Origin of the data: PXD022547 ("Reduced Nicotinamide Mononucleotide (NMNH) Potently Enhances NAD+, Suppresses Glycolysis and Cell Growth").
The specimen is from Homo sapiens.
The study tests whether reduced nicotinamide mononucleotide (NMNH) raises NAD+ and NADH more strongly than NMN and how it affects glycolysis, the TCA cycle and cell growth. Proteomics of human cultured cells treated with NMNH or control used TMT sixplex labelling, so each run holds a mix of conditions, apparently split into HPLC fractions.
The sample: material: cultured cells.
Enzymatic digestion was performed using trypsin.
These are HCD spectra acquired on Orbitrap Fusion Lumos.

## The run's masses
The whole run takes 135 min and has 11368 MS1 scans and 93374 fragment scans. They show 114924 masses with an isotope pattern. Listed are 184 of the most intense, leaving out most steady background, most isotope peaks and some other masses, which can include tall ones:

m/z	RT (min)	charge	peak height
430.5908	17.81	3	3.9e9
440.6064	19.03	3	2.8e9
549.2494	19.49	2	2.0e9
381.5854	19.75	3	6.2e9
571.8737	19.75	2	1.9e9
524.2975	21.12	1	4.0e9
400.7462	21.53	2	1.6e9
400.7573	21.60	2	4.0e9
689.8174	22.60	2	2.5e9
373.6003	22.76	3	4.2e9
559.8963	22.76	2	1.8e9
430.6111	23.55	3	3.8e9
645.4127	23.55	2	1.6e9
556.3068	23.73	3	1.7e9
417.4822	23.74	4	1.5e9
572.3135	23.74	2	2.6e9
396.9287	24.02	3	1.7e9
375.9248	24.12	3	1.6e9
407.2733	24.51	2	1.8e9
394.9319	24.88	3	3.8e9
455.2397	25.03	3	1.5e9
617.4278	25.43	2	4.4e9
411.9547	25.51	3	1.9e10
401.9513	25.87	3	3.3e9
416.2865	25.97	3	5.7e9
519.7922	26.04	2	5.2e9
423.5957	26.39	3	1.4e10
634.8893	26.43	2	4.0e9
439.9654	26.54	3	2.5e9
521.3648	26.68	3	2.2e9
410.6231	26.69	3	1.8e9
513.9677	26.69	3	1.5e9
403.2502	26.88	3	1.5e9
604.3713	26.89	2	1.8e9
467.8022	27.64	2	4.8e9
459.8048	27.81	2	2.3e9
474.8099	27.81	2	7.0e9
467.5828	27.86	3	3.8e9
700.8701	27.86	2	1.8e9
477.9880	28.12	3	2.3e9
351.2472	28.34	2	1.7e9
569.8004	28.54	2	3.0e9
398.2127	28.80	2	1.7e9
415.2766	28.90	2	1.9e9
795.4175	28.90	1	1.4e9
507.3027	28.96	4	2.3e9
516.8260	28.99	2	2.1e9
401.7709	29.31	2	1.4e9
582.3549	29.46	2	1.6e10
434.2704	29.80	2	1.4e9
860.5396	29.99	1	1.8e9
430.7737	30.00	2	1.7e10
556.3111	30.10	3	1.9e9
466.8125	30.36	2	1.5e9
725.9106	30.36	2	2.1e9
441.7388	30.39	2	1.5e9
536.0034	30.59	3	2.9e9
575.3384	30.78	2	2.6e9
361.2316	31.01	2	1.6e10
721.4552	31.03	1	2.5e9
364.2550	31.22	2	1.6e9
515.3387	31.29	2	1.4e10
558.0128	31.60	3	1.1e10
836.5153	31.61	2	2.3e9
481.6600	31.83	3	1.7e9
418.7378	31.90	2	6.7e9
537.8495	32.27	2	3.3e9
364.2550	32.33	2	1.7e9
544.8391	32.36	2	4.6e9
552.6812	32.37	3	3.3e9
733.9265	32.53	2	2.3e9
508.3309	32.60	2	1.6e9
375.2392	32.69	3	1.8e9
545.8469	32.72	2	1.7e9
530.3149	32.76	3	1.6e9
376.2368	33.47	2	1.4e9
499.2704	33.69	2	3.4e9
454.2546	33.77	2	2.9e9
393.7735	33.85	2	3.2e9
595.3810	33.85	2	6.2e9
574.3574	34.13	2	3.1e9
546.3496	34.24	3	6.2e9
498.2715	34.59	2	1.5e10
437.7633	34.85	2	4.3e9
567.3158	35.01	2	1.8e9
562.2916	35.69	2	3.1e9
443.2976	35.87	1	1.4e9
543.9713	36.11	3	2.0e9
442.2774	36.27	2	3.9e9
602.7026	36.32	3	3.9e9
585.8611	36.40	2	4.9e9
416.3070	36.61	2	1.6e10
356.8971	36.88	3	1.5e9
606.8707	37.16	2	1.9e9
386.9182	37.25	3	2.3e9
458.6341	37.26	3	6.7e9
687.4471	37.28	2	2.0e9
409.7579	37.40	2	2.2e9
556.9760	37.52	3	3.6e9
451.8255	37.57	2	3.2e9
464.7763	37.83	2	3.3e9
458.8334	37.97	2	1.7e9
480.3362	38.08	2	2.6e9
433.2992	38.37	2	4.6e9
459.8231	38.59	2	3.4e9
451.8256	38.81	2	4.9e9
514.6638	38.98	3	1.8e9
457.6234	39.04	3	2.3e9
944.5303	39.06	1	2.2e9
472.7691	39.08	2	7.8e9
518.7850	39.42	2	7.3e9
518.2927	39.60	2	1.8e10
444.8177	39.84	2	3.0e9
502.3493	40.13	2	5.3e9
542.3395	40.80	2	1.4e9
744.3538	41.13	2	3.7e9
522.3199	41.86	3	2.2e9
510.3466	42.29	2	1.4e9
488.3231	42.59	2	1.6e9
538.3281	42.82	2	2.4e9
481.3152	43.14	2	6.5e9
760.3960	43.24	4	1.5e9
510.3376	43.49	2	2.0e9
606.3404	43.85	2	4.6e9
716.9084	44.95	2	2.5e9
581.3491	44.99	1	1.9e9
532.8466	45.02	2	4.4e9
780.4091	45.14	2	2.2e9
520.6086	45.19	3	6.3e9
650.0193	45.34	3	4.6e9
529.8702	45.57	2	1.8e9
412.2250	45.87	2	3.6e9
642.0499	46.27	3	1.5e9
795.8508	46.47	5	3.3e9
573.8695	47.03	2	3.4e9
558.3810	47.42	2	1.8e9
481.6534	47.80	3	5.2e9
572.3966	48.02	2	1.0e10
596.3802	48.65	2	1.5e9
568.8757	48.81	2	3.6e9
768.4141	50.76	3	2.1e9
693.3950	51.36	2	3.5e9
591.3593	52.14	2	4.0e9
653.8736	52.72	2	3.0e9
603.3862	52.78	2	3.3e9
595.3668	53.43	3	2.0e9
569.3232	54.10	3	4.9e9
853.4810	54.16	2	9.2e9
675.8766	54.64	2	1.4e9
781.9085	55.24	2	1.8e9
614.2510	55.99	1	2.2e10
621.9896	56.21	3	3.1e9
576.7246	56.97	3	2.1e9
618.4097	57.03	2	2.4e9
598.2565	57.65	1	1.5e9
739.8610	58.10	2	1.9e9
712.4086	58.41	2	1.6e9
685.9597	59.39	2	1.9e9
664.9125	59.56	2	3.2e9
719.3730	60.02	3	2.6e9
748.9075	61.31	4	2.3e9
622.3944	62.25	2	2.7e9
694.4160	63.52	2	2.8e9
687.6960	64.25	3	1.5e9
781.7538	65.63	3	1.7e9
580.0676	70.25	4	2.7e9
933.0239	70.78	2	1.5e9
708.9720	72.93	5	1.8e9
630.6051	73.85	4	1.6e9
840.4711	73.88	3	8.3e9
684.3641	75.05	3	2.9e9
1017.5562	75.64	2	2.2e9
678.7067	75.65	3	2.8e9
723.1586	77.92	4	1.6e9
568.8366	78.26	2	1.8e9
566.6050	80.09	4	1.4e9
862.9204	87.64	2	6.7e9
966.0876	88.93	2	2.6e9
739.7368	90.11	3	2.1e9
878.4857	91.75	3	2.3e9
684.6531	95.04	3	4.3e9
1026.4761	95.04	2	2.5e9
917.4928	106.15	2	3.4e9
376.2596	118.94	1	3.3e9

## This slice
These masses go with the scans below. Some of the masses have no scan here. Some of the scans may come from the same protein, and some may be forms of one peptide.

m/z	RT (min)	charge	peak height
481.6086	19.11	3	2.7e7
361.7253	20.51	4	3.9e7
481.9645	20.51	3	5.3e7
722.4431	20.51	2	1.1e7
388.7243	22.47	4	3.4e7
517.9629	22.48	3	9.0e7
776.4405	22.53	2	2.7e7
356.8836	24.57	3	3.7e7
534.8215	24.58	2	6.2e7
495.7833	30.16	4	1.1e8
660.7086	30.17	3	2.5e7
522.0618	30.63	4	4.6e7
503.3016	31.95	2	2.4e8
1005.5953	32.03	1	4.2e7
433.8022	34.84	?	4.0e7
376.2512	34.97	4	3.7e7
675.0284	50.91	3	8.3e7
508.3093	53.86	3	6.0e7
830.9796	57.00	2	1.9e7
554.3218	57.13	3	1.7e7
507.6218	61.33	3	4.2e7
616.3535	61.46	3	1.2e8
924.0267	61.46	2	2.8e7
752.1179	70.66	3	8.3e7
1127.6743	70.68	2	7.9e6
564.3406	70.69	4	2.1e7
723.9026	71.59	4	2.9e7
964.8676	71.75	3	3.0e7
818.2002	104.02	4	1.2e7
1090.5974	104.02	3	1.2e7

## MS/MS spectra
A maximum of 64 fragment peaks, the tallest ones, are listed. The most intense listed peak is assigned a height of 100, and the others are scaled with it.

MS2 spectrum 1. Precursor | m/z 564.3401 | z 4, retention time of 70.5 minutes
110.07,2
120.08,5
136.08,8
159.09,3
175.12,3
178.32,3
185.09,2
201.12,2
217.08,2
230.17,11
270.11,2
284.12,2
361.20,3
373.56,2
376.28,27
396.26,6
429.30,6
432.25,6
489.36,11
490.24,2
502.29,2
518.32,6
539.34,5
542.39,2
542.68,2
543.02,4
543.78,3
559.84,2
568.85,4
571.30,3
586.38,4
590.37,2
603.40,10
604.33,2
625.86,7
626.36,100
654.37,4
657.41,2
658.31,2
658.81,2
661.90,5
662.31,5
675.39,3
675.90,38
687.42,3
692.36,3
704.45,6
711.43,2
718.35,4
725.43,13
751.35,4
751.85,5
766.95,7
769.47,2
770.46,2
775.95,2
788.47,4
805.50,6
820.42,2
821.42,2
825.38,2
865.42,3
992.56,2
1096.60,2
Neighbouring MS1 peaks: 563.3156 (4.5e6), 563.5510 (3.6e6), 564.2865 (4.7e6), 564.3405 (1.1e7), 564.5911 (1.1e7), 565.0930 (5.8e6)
Rank 1: [+229.1629]-FK[+229.1629]GPFTDVVTTNLK[+229.1629]
Conf.: 99%
Peak annotations: {"120.08": "immonium F", "201.12": "VT internal", "217.08": "TD internal", "230.17": "tag ion", "376.28": "y1", "396.26": "b3²⁺", "489.36": "y2", "518.32": "b5²⁺", "568.85": "b6²⁺", "586.38": "y3-NH3", "603.40": "y3", "626.36": "b7²⁺", "675.90": "b8²⁺", "687.42": "y4-NH3", "704.45": "y4", "725.43": "b9²⁺", "766.95": "b10-H2O²⁺", "775.95": "b10²⁺", "788.47": "y5-NH3", "805.50": "y5"}
Probable co-eluting peptide: [+229.1629]-NASC[+57.0215]YFDIEWR, charge 3, m/z 563.93; its peaks: y1 175.12, y2 361.20, y3 490.24, b3 502.29, b4 662.31, y5 718.35, b5 825.38, y6 865.42

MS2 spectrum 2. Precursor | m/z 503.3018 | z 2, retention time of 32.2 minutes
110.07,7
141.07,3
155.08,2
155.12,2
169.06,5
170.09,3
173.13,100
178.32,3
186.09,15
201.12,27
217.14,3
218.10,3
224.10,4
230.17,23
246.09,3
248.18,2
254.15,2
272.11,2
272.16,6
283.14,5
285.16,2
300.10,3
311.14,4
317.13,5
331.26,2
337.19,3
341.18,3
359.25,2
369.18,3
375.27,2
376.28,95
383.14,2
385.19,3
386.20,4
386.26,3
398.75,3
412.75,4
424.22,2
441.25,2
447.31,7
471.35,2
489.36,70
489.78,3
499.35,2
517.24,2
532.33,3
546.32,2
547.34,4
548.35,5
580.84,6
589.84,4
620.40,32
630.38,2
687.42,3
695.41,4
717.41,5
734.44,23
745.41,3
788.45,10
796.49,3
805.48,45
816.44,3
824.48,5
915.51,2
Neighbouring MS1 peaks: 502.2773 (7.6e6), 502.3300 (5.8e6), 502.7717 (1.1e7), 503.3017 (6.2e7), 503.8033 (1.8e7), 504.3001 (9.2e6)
Rank 1: TVANMIK[+229.1629]
Conf.: 95%
Peak annotations: {"173.13": "a2", "186.09": "AN internal", "201.12": "b2", "218.10": "NM-CO internal", "230.17": "tag ion", "246.09": "NM internal", "254.15": "b3-H2O", "272.16": "b3", "285.16": "VAN internal", "317.13": "ANM internal", "359.25": "y1-NH3", "369.18": "b4-NH3", "376.28": "y1", "386.20": "b4", "471.35": "y2-H2O", "489.36": "y2", "517.24": "b5", "620.40": "y3", "717.41": "y4-NH3", "734.44": "y4", "788.45": "y5-NH3", "805.48": "y5"}

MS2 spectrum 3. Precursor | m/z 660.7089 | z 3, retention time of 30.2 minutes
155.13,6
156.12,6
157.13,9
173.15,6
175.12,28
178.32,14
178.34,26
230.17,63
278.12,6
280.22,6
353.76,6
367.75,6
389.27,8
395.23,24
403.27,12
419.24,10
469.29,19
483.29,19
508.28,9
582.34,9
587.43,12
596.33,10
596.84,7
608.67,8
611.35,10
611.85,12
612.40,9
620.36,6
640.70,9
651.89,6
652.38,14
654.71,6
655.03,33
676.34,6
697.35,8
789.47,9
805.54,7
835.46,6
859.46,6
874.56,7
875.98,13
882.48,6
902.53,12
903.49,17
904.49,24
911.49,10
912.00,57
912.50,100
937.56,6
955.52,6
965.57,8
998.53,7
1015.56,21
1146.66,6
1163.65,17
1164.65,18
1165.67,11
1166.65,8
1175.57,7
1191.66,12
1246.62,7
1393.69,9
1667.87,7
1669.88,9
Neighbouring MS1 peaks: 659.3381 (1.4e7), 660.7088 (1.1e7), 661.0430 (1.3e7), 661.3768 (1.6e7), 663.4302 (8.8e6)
Rank 1: [+229.1629]-K[+229.1629]FAC[+57.0215]PEC[+57.0215]PK[+229.1629]R
Conf.: 99%
Peak annotations: {"175.12": "y1", "230.17": "tag ion", "367.75": "b2²⁺", "395.23": "y4²⁺", "403.27": "b3²⁺", "483.29": "b4²⁺", "508.28": "y6²⁺", "587.43": "b1", "596.33": "b6²⁺", "612.40": "y3-NH3", "654.71": "precursor-H2O³⁺", "655.03": "precursor-NH3³⁺", "676.34": "b7²⁺", "697.35": "y9²⁺", "789.47": "y4", "805.54": "b3", "903.49": "b9²⁺", "937.56": "a4", "965.57": "b4", "998.53": "y6-NH3", "1015.56": "y6", "1175.57": "y7", "1191.66": "b6", "1246.62": "y8", "1393.69": "y9"}

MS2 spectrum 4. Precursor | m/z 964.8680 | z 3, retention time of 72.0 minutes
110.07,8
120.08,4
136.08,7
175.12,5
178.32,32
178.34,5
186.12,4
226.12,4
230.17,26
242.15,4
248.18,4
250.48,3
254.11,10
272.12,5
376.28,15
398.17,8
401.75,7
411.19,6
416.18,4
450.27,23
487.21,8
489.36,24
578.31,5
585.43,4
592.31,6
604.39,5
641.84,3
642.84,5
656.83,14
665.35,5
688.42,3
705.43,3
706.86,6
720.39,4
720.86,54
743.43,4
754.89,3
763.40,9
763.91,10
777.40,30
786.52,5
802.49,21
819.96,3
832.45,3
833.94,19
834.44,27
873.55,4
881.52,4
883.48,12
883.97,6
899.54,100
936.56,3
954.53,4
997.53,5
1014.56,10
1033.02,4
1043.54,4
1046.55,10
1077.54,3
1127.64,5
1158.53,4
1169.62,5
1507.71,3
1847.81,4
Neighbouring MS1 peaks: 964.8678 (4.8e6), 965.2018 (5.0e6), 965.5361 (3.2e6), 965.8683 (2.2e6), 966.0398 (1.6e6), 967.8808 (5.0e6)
Rank 1: [+42.0106]-ASASGAMAK[+229.1629]HEQILVLDPPTDLK[+229.1629]
Conf.: 99%
Peak annotations: {"110.07": "immonium H", "230.17": "tag ion", "242.15": "QI internal", "254.11": "b3-H2O", "272.12": "b3", "376.28": "y1", "398.17": "b5-H2O", "401.75": "y5²⁺", "411.19": "DPPT internal", "416.18": "b5", "450.27": "y6²⁺", "487.21": "b6", "489.36": "y2", "592.31": "b10²⁺", "604.39": "y3", "656.83": "b11²⁺", "705.43": "y4", "720.86": "b12²⁺", "777.40": "b13²⁺", "802.49": "y5", "833.94": "b14²⁺", "834.44": "b14²⁺ isotope", "881.52": "y6-H2O", "883.48": "b15²⁺", "899.54": "y6", "997.53": "b17²⁺", "1014.56": "y7", "1046.55": "b9", "1127.64": "y8"}

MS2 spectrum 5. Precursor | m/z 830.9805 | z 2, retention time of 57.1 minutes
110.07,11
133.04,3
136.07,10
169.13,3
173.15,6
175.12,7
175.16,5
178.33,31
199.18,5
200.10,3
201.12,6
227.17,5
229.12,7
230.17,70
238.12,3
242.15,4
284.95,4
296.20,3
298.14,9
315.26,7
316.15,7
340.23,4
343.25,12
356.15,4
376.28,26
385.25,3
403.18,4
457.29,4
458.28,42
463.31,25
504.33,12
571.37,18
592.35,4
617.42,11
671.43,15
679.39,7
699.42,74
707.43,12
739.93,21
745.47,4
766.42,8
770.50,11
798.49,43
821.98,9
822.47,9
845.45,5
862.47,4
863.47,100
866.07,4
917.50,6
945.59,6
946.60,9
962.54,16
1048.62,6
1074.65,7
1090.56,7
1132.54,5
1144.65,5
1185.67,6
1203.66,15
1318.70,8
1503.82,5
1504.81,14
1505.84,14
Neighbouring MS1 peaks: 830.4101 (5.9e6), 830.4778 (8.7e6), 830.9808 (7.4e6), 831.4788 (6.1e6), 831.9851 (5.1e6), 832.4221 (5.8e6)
Rank 1: [+229.1629]-IDLQVPSSESK[+229.1629]
Conf.: 99%
Peak annotations: {"201.12": "DL-CO internal", "229.12": "DL internal", "230.17": "tag ion", "242.15": "LQ internal", "315.26": "a1", "343.25": "b1", "376.28": "y1", "458.28": "b2", "463.31": "y2", "571.37": "b3", "592.35": "y3", "671.43": "a4", "679.39": "y4", "699.42": "b4", "766.42": "y5", "770.50": "a5", "798.49": "b5", "821.98": "precursor-H2O²⁺", "822.47": "precursor-NH3²⁺", "845.45": "y6-H2O", "863.47": "y6", "962.54": "y7", "1185.67": "y9-H2O", "1318.70": "y10"}

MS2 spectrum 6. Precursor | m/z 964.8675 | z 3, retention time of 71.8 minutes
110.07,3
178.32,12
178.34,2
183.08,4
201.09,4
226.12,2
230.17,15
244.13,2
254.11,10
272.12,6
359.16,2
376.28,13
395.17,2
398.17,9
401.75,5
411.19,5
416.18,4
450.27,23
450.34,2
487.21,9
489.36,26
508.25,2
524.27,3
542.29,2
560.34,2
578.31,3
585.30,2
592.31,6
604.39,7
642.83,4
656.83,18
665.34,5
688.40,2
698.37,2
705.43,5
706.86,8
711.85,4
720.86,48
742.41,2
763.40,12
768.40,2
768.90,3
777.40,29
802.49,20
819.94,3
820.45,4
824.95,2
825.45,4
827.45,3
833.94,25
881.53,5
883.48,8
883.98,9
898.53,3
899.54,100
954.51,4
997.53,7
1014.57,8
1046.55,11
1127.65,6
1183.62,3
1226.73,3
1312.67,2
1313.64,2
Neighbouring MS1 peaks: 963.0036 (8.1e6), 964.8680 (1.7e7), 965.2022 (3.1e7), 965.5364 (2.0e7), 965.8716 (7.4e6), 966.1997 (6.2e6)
The same precursor as scan 4 and at about the same time. The peaks in common include scan 4's y3, y4, y5, y5²⁺, y6, y6²⁺, y7 and y8.
Rank 1: [+42.0106]-ASASGAMAK[+229.1629]HEQILVLDPPTDLK[+229.1629]
Conf.: 99%
Peak annotations: {"110.07": "immonium H", "183.08": "b2-H2O", "201.09": "b2", "230.17": "tag ion", "244.13": "a3", "254.11": "b3-H2O", "272.12": "b3", "359.16": "b4", "376.28": "y1", "395.17": "HEQ internal", "398.17": "b5-H2O", "401.75": "y5²⁺", "411.19": "DPPT internal", "416.18": "b5", "450.27": "y6²⁺", "487.21": "b6", "489.36": "y2", "508.25": "HEQI internal", "524.27": "PPTDL internal", "560.34": "MAK[+229.1629] internal", "592.31": "b10²⁺", "604.39": "y3", "656.83": "b11²⁺", "705.43": "y4", "711.85": "b12-H2O²⁺", "720.86": "b12²⁺", "768.40": "b13-H2O²⁺", "768.90": "b13-H2O²⁺ isotope", "777.40": "b13²⁺", "802.49": "y5", "824.95": "b14-H2O²⁺", "825.45": "b14-H2O²⁺ isotope", "833.94": "b14²⁺", "881.53": "y6-H2O", "883.48": "b15²⁺", "883.98": "b15²⁺ isotope", "899.54": "y6", "997.53": "b17²⁺", "1014.57": "y7", "1046.55": "b9", "1127.65": "y8", "1183.62": "b10", "1226.73": "y9", "1312.67": "b11"}

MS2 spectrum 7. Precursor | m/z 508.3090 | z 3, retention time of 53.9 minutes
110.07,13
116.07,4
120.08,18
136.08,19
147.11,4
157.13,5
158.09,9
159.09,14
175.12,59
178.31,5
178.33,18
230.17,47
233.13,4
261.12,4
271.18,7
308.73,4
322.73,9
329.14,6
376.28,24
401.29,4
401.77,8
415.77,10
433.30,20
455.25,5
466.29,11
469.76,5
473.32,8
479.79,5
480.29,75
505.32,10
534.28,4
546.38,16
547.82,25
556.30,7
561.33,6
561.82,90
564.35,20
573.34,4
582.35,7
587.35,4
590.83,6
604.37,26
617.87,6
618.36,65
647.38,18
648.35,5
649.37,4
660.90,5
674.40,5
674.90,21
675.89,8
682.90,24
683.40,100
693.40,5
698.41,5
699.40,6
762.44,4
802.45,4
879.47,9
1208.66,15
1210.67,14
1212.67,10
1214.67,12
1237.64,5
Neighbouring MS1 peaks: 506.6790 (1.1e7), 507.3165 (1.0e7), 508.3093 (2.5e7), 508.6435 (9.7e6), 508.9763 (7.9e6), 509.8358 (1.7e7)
Rank 1: [+229.1629]-GK[+229.1629]WEYLIR
Conf.: 99%
Peak annotations: {"136.08": "immonium Y", "158.09": "y1-NH3", "159.09": "immonium W", "175.12": "y1", "230.17": "tag ion", "271.18": "y2-NH3", "322.73": "b2²⁺", "401.29": "y3", "415.77": "b3²⁺", "480.29": "b4²⁺", "561.82": "b5²⁺", "564.35": "y4", "618.36": "b6²⁺", "674.90": "b7²⁺", "693.40": "y5", "879.47": "y6"}

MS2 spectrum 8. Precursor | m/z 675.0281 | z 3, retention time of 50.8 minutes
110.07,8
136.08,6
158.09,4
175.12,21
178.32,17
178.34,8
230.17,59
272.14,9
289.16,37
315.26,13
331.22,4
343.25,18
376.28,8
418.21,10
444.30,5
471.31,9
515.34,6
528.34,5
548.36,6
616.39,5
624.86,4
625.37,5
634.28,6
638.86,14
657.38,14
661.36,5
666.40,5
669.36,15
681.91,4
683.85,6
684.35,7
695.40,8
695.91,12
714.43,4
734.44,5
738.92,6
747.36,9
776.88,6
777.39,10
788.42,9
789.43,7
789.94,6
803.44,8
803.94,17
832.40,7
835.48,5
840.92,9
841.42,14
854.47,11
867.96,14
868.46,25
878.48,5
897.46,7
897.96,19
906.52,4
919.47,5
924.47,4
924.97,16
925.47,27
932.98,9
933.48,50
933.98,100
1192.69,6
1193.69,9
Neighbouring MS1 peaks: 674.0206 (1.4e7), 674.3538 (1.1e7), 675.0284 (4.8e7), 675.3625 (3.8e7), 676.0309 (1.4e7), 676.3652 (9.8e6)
Rank 1: [+229.1629]-LQGEMMK[+229.1629]LSEENR
Conf.: 99%
Peak annotations: {"158.09": "y1-NH3", "175.12": "y1", "230.17": "tag ion", "272.14": "y2-NH3", "289.16": "y2", "315.26": "a1", "343.25": "b1", "418.21": "y3", "471.31": "b2", "528.34": "b3", "634.28": "y5", "638.86": "b7²⁺", "657.38": "b4", "683.85": "y9²⁺", "684.35": "y9²⁺ isotope", "695.40": "b8²⁺", "695.91": "b8²⁺ isotope", "738.92": "b9²⁺", "747.36": "y6", "776.88": "y11²⁺", "777.39": "y11²⁺ isotope", "788.42": "b5", "803.44": "b10²⁺", "832.40": "y12-NH3²⁺", "840.92": "y12²⁺", "841.42": "y12²⁺ isotope", "867.96": "b11²⁺", "868.46": "b11²⁺ isotope"}

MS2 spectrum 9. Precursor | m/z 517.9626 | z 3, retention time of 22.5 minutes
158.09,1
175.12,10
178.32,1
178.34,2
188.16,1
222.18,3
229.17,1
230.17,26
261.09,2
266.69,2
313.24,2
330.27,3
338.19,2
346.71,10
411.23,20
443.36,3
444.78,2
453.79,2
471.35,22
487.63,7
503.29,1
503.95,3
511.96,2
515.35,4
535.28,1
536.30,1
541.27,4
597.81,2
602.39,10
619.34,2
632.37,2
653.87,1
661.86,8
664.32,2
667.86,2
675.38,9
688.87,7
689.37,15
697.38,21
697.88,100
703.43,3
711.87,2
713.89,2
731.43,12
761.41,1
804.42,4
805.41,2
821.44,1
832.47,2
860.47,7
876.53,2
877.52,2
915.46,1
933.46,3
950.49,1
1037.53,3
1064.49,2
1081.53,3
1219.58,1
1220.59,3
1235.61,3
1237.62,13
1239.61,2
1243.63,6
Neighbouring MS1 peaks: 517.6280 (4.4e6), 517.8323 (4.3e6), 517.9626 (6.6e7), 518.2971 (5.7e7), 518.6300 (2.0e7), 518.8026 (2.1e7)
Rank 1: K[+229.1629]LMEEC[+57.0215]K[+229.1629]R
Conf.: 85%
Not ruled out: [+229.1629]-KLMEEC[+57.0215]K[+229.1629]R, 15%
These differ only in where the modification sits.
Peak annotations (first sequence): {"158.09": "y1-NH3", "175.12": "y1", "230.17": "tag ion", "266.69": "y2²⁺", "330.27": "a1", "338.19": "y3-NH3²⁺", "346.71": "y3²⁺", "411.23": "y4²⁺", "443.36": "a2", "471.35": "b2", "511.96": "precursor-H2O³⁺", "515.35": "y2-NH3", "541.27": "y6²⁺", "597.81": "y7²⁺", "602.39": "b3", "675.38": "y3-NH3", "703.43": "a4", "731.43": "b4", "804.42": "y4-NH3", "821.44": "y4", "832.47": "a5", "860.47": "b5", "933.46": "y5-NH3", "950.49": "y5", "1064.49": "y6-NH3", "1081.53": "y6"}

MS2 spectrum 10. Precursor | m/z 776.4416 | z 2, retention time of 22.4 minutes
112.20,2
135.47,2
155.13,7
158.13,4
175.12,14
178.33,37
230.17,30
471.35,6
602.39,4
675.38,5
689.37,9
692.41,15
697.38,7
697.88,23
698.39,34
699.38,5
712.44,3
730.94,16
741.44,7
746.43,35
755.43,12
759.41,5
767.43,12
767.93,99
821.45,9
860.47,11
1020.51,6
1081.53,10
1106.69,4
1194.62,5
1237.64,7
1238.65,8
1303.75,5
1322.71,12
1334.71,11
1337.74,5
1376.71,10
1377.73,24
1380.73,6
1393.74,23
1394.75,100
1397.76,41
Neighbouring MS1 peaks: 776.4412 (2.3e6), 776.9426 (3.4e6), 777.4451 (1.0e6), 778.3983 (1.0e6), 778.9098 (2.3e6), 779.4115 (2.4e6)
The same neutral mass as scan 9, in a different charge state and at about the same time. A modification may sit on another residue here, which would move the fragments between the two sites. Shared peaks include that scan's b2, b3, b5, y1, y4 and y6.
Rank 1: [+229.1629]-KLMEEC[+57.0215]K[+229.1629]R
Conf.: 90%
Peak annotations: {"175.12": "y1", "230.17": "tag ion", "471.35": "b2", "602.39": "b3", "675.38": "y3-NH3", "692.41": "y3", "767.43": "precursor-H2O²⁺", "767.93": "precursor-NH3²⁺", "821.45": "y4", "860.47": "b5", "1020.51": "b6", "1081.53": "y6", "1194.62": "y7"}

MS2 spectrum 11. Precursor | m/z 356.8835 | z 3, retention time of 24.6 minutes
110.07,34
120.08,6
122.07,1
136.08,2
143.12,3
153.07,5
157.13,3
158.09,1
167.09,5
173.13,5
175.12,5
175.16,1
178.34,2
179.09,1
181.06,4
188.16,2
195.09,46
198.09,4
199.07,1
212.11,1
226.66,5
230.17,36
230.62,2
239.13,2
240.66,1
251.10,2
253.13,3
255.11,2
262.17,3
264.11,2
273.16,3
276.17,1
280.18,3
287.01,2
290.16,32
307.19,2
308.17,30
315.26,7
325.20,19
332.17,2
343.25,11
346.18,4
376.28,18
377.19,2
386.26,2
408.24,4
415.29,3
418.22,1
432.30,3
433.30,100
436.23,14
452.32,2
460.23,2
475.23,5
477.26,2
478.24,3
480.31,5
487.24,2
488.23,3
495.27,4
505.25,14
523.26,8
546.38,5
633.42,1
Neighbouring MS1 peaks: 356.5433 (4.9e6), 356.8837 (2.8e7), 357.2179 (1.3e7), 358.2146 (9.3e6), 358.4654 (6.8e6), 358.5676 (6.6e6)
Rank 1: HGLQSLGK[+229.1629]
Conf.: 99%
Peak annotations: {"110.07": "immonium H", "167.09": "a2", "195.09": "b2", "230.17": "tag ion", "253.13": "b5-H2O²⁺", "280.18": "a3", "290.16": "b3-H2O", "308.17": "b3", "376.28": "y1", "408.24": "a4", "415.29": "y2-H2O", "418.22": "b4-H2O", "433.30": "y2", "436.23": "b4", "495.27": "a5", "505.25": "b5-H2O", "523.26": "b5", "546.38": "y3", "633.42": "y4"}

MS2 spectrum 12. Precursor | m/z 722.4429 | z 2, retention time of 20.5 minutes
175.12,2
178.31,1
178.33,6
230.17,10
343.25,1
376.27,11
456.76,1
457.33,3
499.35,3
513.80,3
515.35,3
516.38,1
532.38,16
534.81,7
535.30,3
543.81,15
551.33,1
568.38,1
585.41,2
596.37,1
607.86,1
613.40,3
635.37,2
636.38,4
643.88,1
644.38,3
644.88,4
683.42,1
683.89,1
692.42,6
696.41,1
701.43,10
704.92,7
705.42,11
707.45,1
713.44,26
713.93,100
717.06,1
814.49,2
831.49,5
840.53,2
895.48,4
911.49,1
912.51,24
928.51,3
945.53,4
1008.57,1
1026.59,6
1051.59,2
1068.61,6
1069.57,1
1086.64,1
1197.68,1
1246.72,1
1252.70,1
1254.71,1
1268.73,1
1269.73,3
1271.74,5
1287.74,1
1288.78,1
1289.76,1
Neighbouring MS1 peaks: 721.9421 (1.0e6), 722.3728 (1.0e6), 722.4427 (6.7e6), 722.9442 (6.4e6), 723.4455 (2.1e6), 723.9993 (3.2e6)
Rank 1: [+229.1629]-LRNPSDRK[+229.1629]
Conf.: 95%
Peak annotations: {"230.17": "tag ion", "343.25": "b1", "376.27": "y1", "456.76": "b6²⁺", "499.35": "b2", "515.35": "y2-NH3", "532.38": "y2", "534.81": "b7²⁺", "585.41": "a3", "596.37": "b3-NH3", "613.40": "b3", "713.44": "precursor-H2O²⁺", "713.93": "precursor-NH3²⁺", "831.49": "y5", "895.48": "b6-NH3", "912.51": "b6", "928.51": "y6-NH3", "945.53": "y6", "1051.59": "b7-NH3", "1068.61": "b7"}

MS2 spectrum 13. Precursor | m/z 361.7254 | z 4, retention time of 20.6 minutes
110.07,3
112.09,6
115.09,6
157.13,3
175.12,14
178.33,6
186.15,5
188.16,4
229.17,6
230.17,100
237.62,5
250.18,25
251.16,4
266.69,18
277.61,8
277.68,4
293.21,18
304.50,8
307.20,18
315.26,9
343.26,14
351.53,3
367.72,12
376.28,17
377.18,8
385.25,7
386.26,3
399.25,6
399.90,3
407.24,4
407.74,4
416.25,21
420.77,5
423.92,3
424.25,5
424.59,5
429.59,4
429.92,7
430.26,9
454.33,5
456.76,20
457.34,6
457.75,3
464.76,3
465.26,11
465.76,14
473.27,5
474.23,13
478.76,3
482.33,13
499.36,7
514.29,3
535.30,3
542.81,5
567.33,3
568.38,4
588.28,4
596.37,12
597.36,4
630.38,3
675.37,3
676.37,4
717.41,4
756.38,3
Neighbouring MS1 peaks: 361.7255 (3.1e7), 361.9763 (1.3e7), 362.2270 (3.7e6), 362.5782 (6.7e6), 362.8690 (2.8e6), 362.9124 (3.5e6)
The same neutral mass as scan 12, at another charge and at about the same time. Shared peaks include that scan's b1, b2, b6²⁺ and y1.
Rank 1: [+229.1629]-LRNPSDRK[+229.1629]
Conf.: 99%
Peak annotations: {"112.09": "immonium R-NH3", "230.17": "tag ion", "250.18": "b2²⁺", "266.69": "y2²⁺", "307.20": "b3²⁺", "315.26": "a1", "343.26": "b1", "367.72": "y4²⁺", "376.28": "y1", "399.25": "b5²⁺", "407.24": "y5-H2O²⁺", "416.25": "y5²⁺", "456.76": "b6²⁺", "464.76": "y6-NH3²⁺", "473.27": "y6²⁺", "482.33": "b2-NH3", "499.36": "b2", "542.81": "y7-NH3²⁺", "596.37": "b3-NH3", "630.38": "y3-NH3", "717.41": "y4-NH3"}

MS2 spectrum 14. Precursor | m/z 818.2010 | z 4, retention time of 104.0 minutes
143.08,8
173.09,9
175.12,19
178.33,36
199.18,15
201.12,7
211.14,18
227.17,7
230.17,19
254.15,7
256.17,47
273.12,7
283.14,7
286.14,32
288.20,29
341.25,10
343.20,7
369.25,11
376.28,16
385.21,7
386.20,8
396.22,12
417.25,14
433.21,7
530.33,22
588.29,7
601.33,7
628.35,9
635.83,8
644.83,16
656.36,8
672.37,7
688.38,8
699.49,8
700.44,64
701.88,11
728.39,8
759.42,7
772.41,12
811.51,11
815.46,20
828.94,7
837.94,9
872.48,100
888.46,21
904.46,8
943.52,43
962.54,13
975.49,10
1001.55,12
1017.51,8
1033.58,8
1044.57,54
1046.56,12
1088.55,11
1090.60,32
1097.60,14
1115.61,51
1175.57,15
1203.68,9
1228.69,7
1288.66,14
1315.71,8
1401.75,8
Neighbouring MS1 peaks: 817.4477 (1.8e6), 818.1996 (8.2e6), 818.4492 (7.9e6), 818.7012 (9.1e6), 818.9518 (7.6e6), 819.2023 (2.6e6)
Rank 1: AAIISAEGDSK[+229.1629]AAELIANSLATAGDGLIELR
Conf.: 99%
Peak annotations: {"143.08": "b2", "173.09": "AT internal", "175.12": "y1", "199.18": "II-CO internal", "201.12": "IS internal", "227.17": "II internal", "230.17": "tag ion", "256.17": "b3", "273.12": "ANS internal", "286.14": "DGL internal", "288.20": "y2", "341.25": "a4", "369.25": "b4", "385.21": "AAEL internal", "386.20": "IANS internal", "417.25": "y3", "530.33": "y4", "628.35": "b11-NH3²⁺", "656.36": "b7", "672.37": "b12²⁺", "700.44": "y6", "772.41": "b14²⁺", "815.46": "y7", "872.48": "y8", "943.52": "y9", "1044.57": "y10", "1090.60": "precursor³⁺", "1097.60": "y11-H2O", "1115.61": "y11", "1228.69": "y12", "1315.71": "y13"}

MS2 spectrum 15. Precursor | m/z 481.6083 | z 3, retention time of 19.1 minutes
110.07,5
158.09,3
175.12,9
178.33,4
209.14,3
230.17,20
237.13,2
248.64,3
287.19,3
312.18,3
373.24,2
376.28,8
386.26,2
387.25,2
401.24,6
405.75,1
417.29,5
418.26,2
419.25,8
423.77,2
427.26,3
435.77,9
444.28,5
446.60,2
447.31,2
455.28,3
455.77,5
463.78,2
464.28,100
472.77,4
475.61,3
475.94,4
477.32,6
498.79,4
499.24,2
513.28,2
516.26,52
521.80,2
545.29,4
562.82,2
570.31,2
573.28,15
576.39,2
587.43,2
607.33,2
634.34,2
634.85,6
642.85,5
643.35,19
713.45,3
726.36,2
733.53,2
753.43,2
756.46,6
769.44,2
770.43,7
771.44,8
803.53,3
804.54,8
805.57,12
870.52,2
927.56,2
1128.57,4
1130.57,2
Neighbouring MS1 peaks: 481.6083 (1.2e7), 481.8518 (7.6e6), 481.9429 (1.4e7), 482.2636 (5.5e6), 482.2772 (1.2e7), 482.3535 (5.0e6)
Rank 1: [+229.1629]-GNN[+0.9840]GPPK[+229.1629]SGR
Conf.: 99%
Peak annotations: {"158.09": "y1-NH3", "175.12": "y1", "230.17": "tag ion", "287.19": "b1", "373.24": "a2", "387.25": "y5²⁺", "401.24": "b2", "427.26": "y6-NH3²⁺", "435.77": "y6²⁺", "455.28": "y7-H2O²⁺", "455.77": "y7-NH3²⁺", "464.28": "y7²⁺", "475.61": "precursor-H2O³⁺", "475.94": "precursor-NH3³⁺", "499.24": "b3-NH3", "513.28": "y8-NH3²⁺", "516.26": "b3", "521.80": "y8²⁺", "545.29": "a4", "562.82": "b7²⁺", "570.31": "y9-NH3²⁺", "573.28": "b4", "634.85": "b9²⁺", "756.46": "y5-NH3", "870.52": "y6", "927.56": "y7"}

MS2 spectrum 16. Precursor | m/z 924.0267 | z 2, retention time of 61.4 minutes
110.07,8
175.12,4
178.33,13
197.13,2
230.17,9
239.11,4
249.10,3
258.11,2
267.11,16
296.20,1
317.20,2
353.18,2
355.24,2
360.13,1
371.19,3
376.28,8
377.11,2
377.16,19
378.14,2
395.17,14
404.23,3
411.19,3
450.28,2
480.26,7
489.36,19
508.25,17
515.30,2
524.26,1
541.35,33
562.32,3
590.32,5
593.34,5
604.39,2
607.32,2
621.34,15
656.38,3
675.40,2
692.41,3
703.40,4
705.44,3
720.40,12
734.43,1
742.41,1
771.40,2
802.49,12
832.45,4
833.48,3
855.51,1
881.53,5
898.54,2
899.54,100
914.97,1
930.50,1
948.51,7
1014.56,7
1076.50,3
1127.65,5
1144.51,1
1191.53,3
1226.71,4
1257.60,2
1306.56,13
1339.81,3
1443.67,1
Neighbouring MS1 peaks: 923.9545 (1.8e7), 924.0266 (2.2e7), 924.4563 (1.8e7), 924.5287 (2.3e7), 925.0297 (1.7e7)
Compared with scan 6, the neutral mass is about 1045.54 Da lighter. The peaks in common include that scan's y2, y3, y4, y5, y6, y7, y8 and y9.
Rank 1: HEQILVLDPPTDLK[+229.1629]
Conf.: 99%
Peak annotations: {"110.07": "immonium H", "230.17": "tag ion", "239.11": "a2", "249.10": "b2-H2O", "258.11": "EQ internal", "267.11": "b2", "353.18": "EQI-H2O internal", "355.24": "QIL internal", "371.19": "EQI internal", "376.28": "y1", "377.16": "b3-H2O", "378.14": "b3-NH3", "395.17": "b3", "411.19": "DPPT internal", "480.26": "a4", "489.36": "y2", "508.25": "b4", "593.34": "a5", "604.39": "y3", "621.34": "b5", "692.41": "a6", "705.44": "y4", "720.40": "b6", "802.49": "y5", "833.48": "b7", "881.53": "y6-H2O", "899.54": "y6", "930.50": "b8-H2O", "948.51": "b8", "1014.56": "y7", "1127.65": "y8", "1226.71": "y9", "1339.81": "y10"}

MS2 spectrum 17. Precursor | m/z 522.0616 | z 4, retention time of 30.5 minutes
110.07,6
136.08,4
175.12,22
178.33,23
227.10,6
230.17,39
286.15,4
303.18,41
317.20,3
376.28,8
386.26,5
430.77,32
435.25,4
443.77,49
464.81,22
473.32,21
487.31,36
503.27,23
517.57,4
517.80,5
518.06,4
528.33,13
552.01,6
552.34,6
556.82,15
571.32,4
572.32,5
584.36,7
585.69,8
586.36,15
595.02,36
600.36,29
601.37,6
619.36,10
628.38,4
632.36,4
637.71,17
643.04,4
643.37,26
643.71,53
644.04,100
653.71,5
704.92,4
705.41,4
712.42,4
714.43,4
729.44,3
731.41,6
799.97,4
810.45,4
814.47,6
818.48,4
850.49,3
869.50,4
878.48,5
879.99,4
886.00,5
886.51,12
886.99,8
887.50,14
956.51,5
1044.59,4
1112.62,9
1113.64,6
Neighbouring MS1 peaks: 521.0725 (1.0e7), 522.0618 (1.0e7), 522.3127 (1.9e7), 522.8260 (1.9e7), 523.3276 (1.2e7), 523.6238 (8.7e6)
Rank 1: [+229.1629]-SADK[+229.1629]IPEPK[+229.1629]EQR
Conf.: 99%
Peak annotations: {"175.12": "y1", "227.10": "PE internal", "230.17": "tag ion", "286.15": "y2-NH3", "303.18": "y2", "317.20": "b1", "430.77": "b4²⁺", "435.25": "y5-NH3²⁺", "443.77": "y5²⁺", "487.31": "b5²⁺", "503.27": "b3", "517.57": "precursor-H2O⁴⁺", "517.80": "precursor-NH3⁴⁺", "518.06": "precursor-NH3⁴⁺ isotope", "528.33": "y9³⁺", "552.01": "b9³⁺", "552.34": "b9³⁺ isotope", "556.82": "y7²⁺", "584.36": "EPK[+229.1629] internal", "595.02": "b10³⁺", "600.36": "b7²⁺", "637.71": "b11³⁺", "712.42": "PK[+229.1629]EQ internal", "810.45": "PEPK[+229.1629]E internal", "869.50": "y5-NH3", "1112.62": "y7"}

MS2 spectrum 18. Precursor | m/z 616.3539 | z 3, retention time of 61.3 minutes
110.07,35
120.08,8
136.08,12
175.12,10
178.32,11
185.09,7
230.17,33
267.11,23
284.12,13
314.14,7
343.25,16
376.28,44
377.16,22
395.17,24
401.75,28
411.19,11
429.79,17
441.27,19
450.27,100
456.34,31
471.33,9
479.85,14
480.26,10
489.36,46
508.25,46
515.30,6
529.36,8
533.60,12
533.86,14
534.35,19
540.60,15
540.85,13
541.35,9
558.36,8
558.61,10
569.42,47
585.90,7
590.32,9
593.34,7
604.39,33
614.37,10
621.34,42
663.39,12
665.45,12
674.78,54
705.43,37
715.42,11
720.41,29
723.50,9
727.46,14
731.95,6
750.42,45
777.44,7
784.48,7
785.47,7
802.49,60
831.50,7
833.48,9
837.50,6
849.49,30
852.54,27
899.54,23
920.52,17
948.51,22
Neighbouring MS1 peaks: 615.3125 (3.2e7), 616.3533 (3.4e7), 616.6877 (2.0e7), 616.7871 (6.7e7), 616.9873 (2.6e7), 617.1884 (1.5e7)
The same neutral mass as scan 16, in a different charge state and at about the same time. Recurring here: scan 16's b6, b8, y1, y2, y3, y4, y5 and y6.
Rank 1: HEQILVLDPPTDLK[+229.1629]
Conf.: 99%
Peak annotations: {"110.07": "immonium H", "230.17": "tag ion", "267.11": "b2", "314.14": "PTD internal", "376.28": "y1", "377.16": "b3-H2O", "395.17": "b3", "401.75": "y5²⁺", "411.19": "DPPT internal", "441.27": "y6-H2O²⁺", "450.27": "y6²⁺", "480.26": "a4", "489.36": "y2", "508.25": "b4", "593.34": "a5", "604.39": "y3", "621.34": "b5", "705.43": "y4", "720.41": "b6", "784.48": "y5-H2O", "802.49": "y5", "899.54": "y6", "920.52": "a8", "948.51": "b8"}

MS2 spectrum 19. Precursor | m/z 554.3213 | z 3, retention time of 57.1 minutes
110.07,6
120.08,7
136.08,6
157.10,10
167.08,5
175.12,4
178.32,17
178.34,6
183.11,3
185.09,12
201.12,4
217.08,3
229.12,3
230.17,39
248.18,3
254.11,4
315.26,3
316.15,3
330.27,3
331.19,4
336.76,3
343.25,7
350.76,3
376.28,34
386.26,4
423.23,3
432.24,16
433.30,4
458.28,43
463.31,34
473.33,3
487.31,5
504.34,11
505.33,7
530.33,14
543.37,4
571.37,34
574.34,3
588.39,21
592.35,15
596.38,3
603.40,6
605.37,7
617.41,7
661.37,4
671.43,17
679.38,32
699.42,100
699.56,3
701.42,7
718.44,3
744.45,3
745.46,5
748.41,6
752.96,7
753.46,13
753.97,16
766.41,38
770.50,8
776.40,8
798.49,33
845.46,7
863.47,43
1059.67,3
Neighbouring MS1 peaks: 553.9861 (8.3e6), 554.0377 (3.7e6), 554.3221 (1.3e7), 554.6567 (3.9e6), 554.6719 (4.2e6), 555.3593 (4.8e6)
The same neutral mass as scan 5, at another charge and at about the same time. Recurring here: scan 5's b4, b5, y1, y2, y3, y4, y5 and y6.
Rank 1: [+229.1629]-IDLQVPSSESK[+229.1629]
Conf.: 99%
Peak annotations: {"157.10": "PS-CO internal", "167.08": "PS-H2O internal", "185.09": "PS internal", "201.12": "DL-CO internal", "217.08": "SE internal", "229.12": "DL internal", "230.17": "tag ion", "315.26": "a1", "331.19": "y4-H2O²⁺", "343.25": "b1", "376.28": "y1", "423.23": "y6-H2O²⁺", "432.24": "y6²⁺", "458.28": "b2", "463.31": "y2", "543.37": "a3", "571.37": "b3", "574.34": "y3-H2O", "592.35": "y3", "661.37": "y4-H2O", "671.43": "a4", "679.38": "y4", "699.42": "b4", "748.41": "y5-H2O", "766.41": "y5", "770.50": "a5", "798.49": "b5", "845.46": "y6-H2O", "863.47": "y6"}

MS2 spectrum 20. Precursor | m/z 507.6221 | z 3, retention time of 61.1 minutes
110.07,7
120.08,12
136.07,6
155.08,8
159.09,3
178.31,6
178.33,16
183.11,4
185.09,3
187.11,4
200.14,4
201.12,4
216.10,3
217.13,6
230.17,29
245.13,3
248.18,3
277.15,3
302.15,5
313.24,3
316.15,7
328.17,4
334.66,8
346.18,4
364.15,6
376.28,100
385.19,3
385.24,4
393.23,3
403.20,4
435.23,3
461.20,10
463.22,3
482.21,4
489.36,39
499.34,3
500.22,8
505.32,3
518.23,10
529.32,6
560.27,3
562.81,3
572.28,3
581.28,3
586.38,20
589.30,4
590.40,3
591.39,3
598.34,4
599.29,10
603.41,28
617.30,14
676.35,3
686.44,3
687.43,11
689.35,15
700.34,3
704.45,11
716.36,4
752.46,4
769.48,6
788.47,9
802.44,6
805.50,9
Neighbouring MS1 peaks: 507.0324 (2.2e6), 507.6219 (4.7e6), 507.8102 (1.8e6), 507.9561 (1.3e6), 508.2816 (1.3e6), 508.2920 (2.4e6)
Relative to scan 1, this peptide measures about 733.49 Da lighter. Shared peaks include that scan's y1, y2, y3, y4 and y5.
Rank 1: GPFTDVVTTNLK[+229.1629]
Conf.: 99%
Peak annotations: {"120.08": "immonium F", "155.08": "b2", "183.11": "VT-H2O internal", "201.12": "VT internal", "216.10": "TN internal", "217.13": "PF-CO internal", "230.17": "tag ion", "245.13": "PF internal", "302.15": "b3", "316.15": "TDV internal", "328.17": "PFT-H2O internal", "346.18": "PFT internal", "364.15": "FTD internal", "376.28": "y1", "385.19": "b4-H2O", "403.20": "b4", "461.20": "PFTD internal", "463.22": "FTDV internal", "489.36": "y2", "500.22": "b5-H2O", "518.23": "b5", "560.27": "PFTDV internal", "586.38": "y3-NH3", "589.30": "a6", "599.29": "b6-H2O", "603.41": "y3", "617.30": "b6", "686.44": "y4-H2O", "687.43": "y4-NH3", "704.45": "y4", "716.36": "b7", "788.47": "y5-NH3", "805.50": "y5"}

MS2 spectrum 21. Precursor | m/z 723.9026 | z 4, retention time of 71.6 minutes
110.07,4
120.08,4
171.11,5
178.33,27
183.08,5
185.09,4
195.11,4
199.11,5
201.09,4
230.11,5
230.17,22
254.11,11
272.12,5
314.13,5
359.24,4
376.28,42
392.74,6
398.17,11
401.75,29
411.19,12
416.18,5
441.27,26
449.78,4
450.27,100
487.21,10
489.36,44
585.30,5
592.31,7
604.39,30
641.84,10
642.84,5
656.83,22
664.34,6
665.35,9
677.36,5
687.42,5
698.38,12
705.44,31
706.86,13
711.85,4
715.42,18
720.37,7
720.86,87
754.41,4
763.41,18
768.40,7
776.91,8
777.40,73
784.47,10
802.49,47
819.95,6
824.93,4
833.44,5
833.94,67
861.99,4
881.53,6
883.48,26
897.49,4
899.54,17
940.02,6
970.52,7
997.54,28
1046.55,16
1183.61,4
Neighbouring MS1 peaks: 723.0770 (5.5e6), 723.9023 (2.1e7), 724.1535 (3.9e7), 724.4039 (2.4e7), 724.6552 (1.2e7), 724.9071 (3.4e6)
The same neutral mass as scan 6, in a different charge state and at about the same time. Shared peaks include scan 6's y1, y2, y3, y4, y5, y5²⁺, y6 and y6²⁺.
Rank 1: [+42.0106]-ASASGAMAK[+229.1629]HEQILVLDPPTDLK[+229.1629]
Conf.: 99%
Peak annotations: {"110.07": "immonium H", "171.11": "PT-CO internal", "183.08": "b2-H2O", "195.11": "PP internal", "199.11": "PT internal", "201.09": "b2", "230.17": "tag ion", "254.11": "b3-H2O", "272.12": "b3", "314.13": "PTD internal", "376.28": "y1", "392.74": "y5-H2O²⁺", "398.17": "b5-H2O", "401.75": "y5²⁺", "411.19": "DPPT internal", "416.18": "b5", "441.27": "y6-H2O²⁺", "450.27": "y6²⁺", "487.21": "b6", "489.36": "y2", "592.31": "b10²⁺", "604.39": "y3", "656.83": "b11²⁺", "687.42": "y4-H2O", "705.44": "y4", "711.85": "b12-H2O²⁺", "720.86": "b12²⁺", "768.40": "b13-H2O²⁺", "777.40": "b13²⁺", "784.47": "y5-H2O", "802.49": "y5", "833.94": "b14²⁺", "881.53": "y6-H2O", "883.48": "b15²⁺", "899.54": "y6", "940.02": "b16²⁺", "997.54": "b17²⁺", "1046.55": "b9", "1183.61": "b10"}

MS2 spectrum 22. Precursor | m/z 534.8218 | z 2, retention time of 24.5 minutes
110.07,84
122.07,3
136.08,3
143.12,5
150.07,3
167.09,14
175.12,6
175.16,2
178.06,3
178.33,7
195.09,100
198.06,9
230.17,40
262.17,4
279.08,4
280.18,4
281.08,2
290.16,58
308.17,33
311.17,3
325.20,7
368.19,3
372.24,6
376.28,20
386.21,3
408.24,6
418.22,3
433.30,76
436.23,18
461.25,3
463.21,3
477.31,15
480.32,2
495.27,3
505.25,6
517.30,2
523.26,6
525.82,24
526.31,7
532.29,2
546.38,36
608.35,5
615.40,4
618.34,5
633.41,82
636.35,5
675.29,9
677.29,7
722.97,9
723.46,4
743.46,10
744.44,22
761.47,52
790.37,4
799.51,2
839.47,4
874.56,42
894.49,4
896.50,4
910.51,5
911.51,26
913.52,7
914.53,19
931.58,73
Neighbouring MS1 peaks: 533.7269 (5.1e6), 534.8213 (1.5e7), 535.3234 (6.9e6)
The same neutral mass as scan 11, at another charge and at about the same time. The peaks in common include scan 11's b2, b3, b4, b5, y1, y2, y3 and y4.
Rank 1: HGLQSLGK[+229.1629]
Conf.: 99%
Peak annotations: {"110.07": "immonium H", "167.09": "a2", "195.09": "b2", "230.17": "tag ion", "280.18": "a3", "290.16": "b3-H2O", "308.17": "b3", "372.24": "y5-H2O²⁺", "376.28": "y1", "386.21": "GLQS internal", "408.24": "a4", "418.22": "b4-H2O", "433.30": "y2", "436.23": "b4", "495.27": "a5", "505.25": "b5-H2O", "523.26": "b5", "525.82": "precursor-H2O²⁺", "526.31": "precursor-NH3²⁺", "546.38": "y3", "608.35": "a6", "615.40": "y4-H2O", "618.34": "b6-H2O", "633.41": "y4", "636.35": "b6", "743.46": "y5-H2O", "744.44": "y5-NH3", "761.47": "y5", "874.56": "y6", "931.58": "y7"}

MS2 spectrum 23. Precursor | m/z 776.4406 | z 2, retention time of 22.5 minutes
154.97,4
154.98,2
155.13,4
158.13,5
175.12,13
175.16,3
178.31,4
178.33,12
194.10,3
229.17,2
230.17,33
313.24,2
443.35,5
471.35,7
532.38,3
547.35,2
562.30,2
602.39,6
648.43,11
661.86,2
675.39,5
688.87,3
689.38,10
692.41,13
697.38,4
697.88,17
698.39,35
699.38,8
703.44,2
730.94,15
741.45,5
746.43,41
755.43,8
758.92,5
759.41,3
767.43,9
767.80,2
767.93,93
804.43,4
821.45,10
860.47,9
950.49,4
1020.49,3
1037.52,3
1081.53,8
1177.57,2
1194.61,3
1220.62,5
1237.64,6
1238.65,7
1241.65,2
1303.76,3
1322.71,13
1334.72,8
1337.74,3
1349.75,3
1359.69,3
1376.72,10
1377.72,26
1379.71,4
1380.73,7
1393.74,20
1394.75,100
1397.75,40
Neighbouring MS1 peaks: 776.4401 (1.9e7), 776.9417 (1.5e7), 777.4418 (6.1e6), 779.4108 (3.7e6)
Same neutral mass as scan 9, at another charge and at about the same time. A modification may sit on another residue here, which would move the fragments between the two sites. Recurring here: scan 9's b2, b3, b5, y1, y4, y5 and y6.
Rank 1: [+229.1629]-KLMEEC[+57.0215]K[+229.1629]R
Conf.: 85%
Not ruled out: K[+229.1629]LMEEC[+57.0215]K[+229.1629]R, 10%
These differ only in where the modification sits.
Peak annotations (first sequence): {"175.12": "y1", "230.17": "tag ion", "443.35": "a2", "471.35": "b2", "532.38": "y2", "602.39": "b3", "675.39": "y3-NH3", "689.38": "b7²⁺", "692.41": "y3", "767.43": "precursor-H2O²⁺", "767.93": "precursor-NH3²⁺", "804.43": "y4-NH3", "821.45": "y4", "860.47": "b5", "950.49": "y5", "1020.49": "b6", "1081.53": "y6", "1177.57": "y7-NH3", "1194.61": "y7"}

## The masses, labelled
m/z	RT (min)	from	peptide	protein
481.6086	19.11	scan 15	[+229.1629]-GNN[+0.9840]GPPK[+229.1629]SGR	PRRC2C
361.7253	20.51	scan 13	[+229.1629]-LRNPSDRK[+229.1629]	VAPA
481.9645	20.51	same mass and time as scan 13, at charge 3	[+229.1629]-LRNPSDRK[+229.1629]	VAPA
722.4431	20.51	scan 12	[+229.1629]-LRNPSDRK[+229.1629]	VAPA
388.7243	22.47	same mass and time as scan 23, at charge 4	[+229.1629]-KLMEEC[+57.0215]K[+229.1629]R (site uncertain)	VAPA
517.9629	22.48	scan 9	K[+229.1629]LMEEC[+57.0215]K[+229.1629]R (site uncertain)	VAPA
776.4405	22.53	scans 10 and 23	[+229.1629]-KLMEEC[+57.0215]K[+229.1629]R	VAPA
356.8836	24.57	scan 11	HGLQSLGK[+229.1629]	PRRC2C (or a close relative)
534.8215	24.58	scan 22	HGLQSLGK[+229.1629]	PRRC2C (or a close relative)
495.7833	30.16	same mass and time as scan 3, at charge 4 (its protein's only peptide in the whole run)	[+229.1629]-K[+229.1629]FAC[+57.0215]PEC[+57.0215]PK[+229.1629]R	SP1 (rests on one peptide)
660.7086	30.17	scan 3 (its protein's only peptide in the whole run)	[+229.1629]-K[+229.1629]FAC[+57.0215]PEC[+57.0215]PK[+229.1629]R	SP1 (rests on one peptide)
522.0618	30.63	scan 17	[+229.1629]-SADK[+229.1629]IPEPK[+229.1629]EQR	PRRC2C
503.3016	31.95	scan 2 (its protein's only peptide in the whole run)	TVANMIK[+229.1629]	SKP1 (rests on one peptide)
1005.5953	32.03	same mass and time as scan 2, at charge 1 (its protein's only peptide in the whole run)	TVANMIK[+229.1629]	SKP1 (rests on one peptide)
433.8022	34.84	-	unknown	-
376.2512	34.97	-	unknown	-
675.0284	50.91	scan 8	[+229.1629]-LQGEMMK[+229.1629]LSEENR	VAPA
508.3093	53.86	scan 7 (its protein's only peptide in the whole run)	[+229.1629]-GK[+229.1629]WEYLIR	CDYL2 (rests on one peptide)
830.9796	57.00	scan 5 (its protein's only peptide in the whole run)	[+229.1629]-IDLQVPSSESK[+229.1629]	RTF1 (rests on one peptide)
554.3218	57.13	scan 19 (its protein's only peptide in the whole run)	[+229.1629]-IDLQVPSSESK[+229.1629]	RTF1 (rests on one peptide)
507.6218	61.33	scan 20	GPFTDVVTTNLK[+229.1629]	VAPA (or a close relative)
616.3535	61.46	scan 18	HEQILVLDPPTDLK[+229.1629]	VAPA
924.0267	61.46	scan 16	HEQILVLDPPTDLK[+229.1629]	VAPA
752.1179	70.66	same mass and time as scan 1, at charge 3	[+229.1629]-FK[+229.1629]GPFTDVVTTNLK[+229.1629]	VAPA
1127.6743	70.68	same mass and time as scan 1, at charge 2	[+229.1629]-FK[+229.1629]GPFTDVVTTNLK[+229.1629]	VAPA
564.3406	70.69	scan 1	[+229.1629]-FK[+229.1629]GPFTDVVTTNLK[+229.1629]	VAPA
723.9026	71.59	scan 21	[+42.0106]-ASASGAMAK[+229.1629]HEQILVLDPPTDLK[+229.1629]	VAPA
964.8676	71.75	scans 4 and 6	[+42.0106]-ASASGAMAK[+229.1629]HEQILVLDPPTDLK[+229.1629]	VAPA
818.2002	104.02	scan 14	AAIISAEGDSK[+229.1629]AAELIANSLATAGDGLIELR	PHB1
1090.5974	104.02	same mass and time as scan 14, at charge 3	AAIISAEGDSK[+229.1629]AAELIANSLATAGDGLIELR	PHB1

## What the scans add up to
- Scans 1, 4, 6, 8, 9, 10, 12, 13, 16, 18, 20, 21 and 23: 7 peptides of Vesicle-associated membrane protein-associated protein A (VAPA, Q9P0L0). These scans cover residues 2-46 and 174-194 of its 249 residues. 1 of the peptides could also come from a close relative.
- Scans 11, 15, 17 and 22: 3 peptides of Protein PRRC2C (PRRC2C, Q9Y520). These scans cover residues 40-47, 1556-1565 and 2076-2087 of its 2896 residues. 1 of the peptides could also come from a close relative.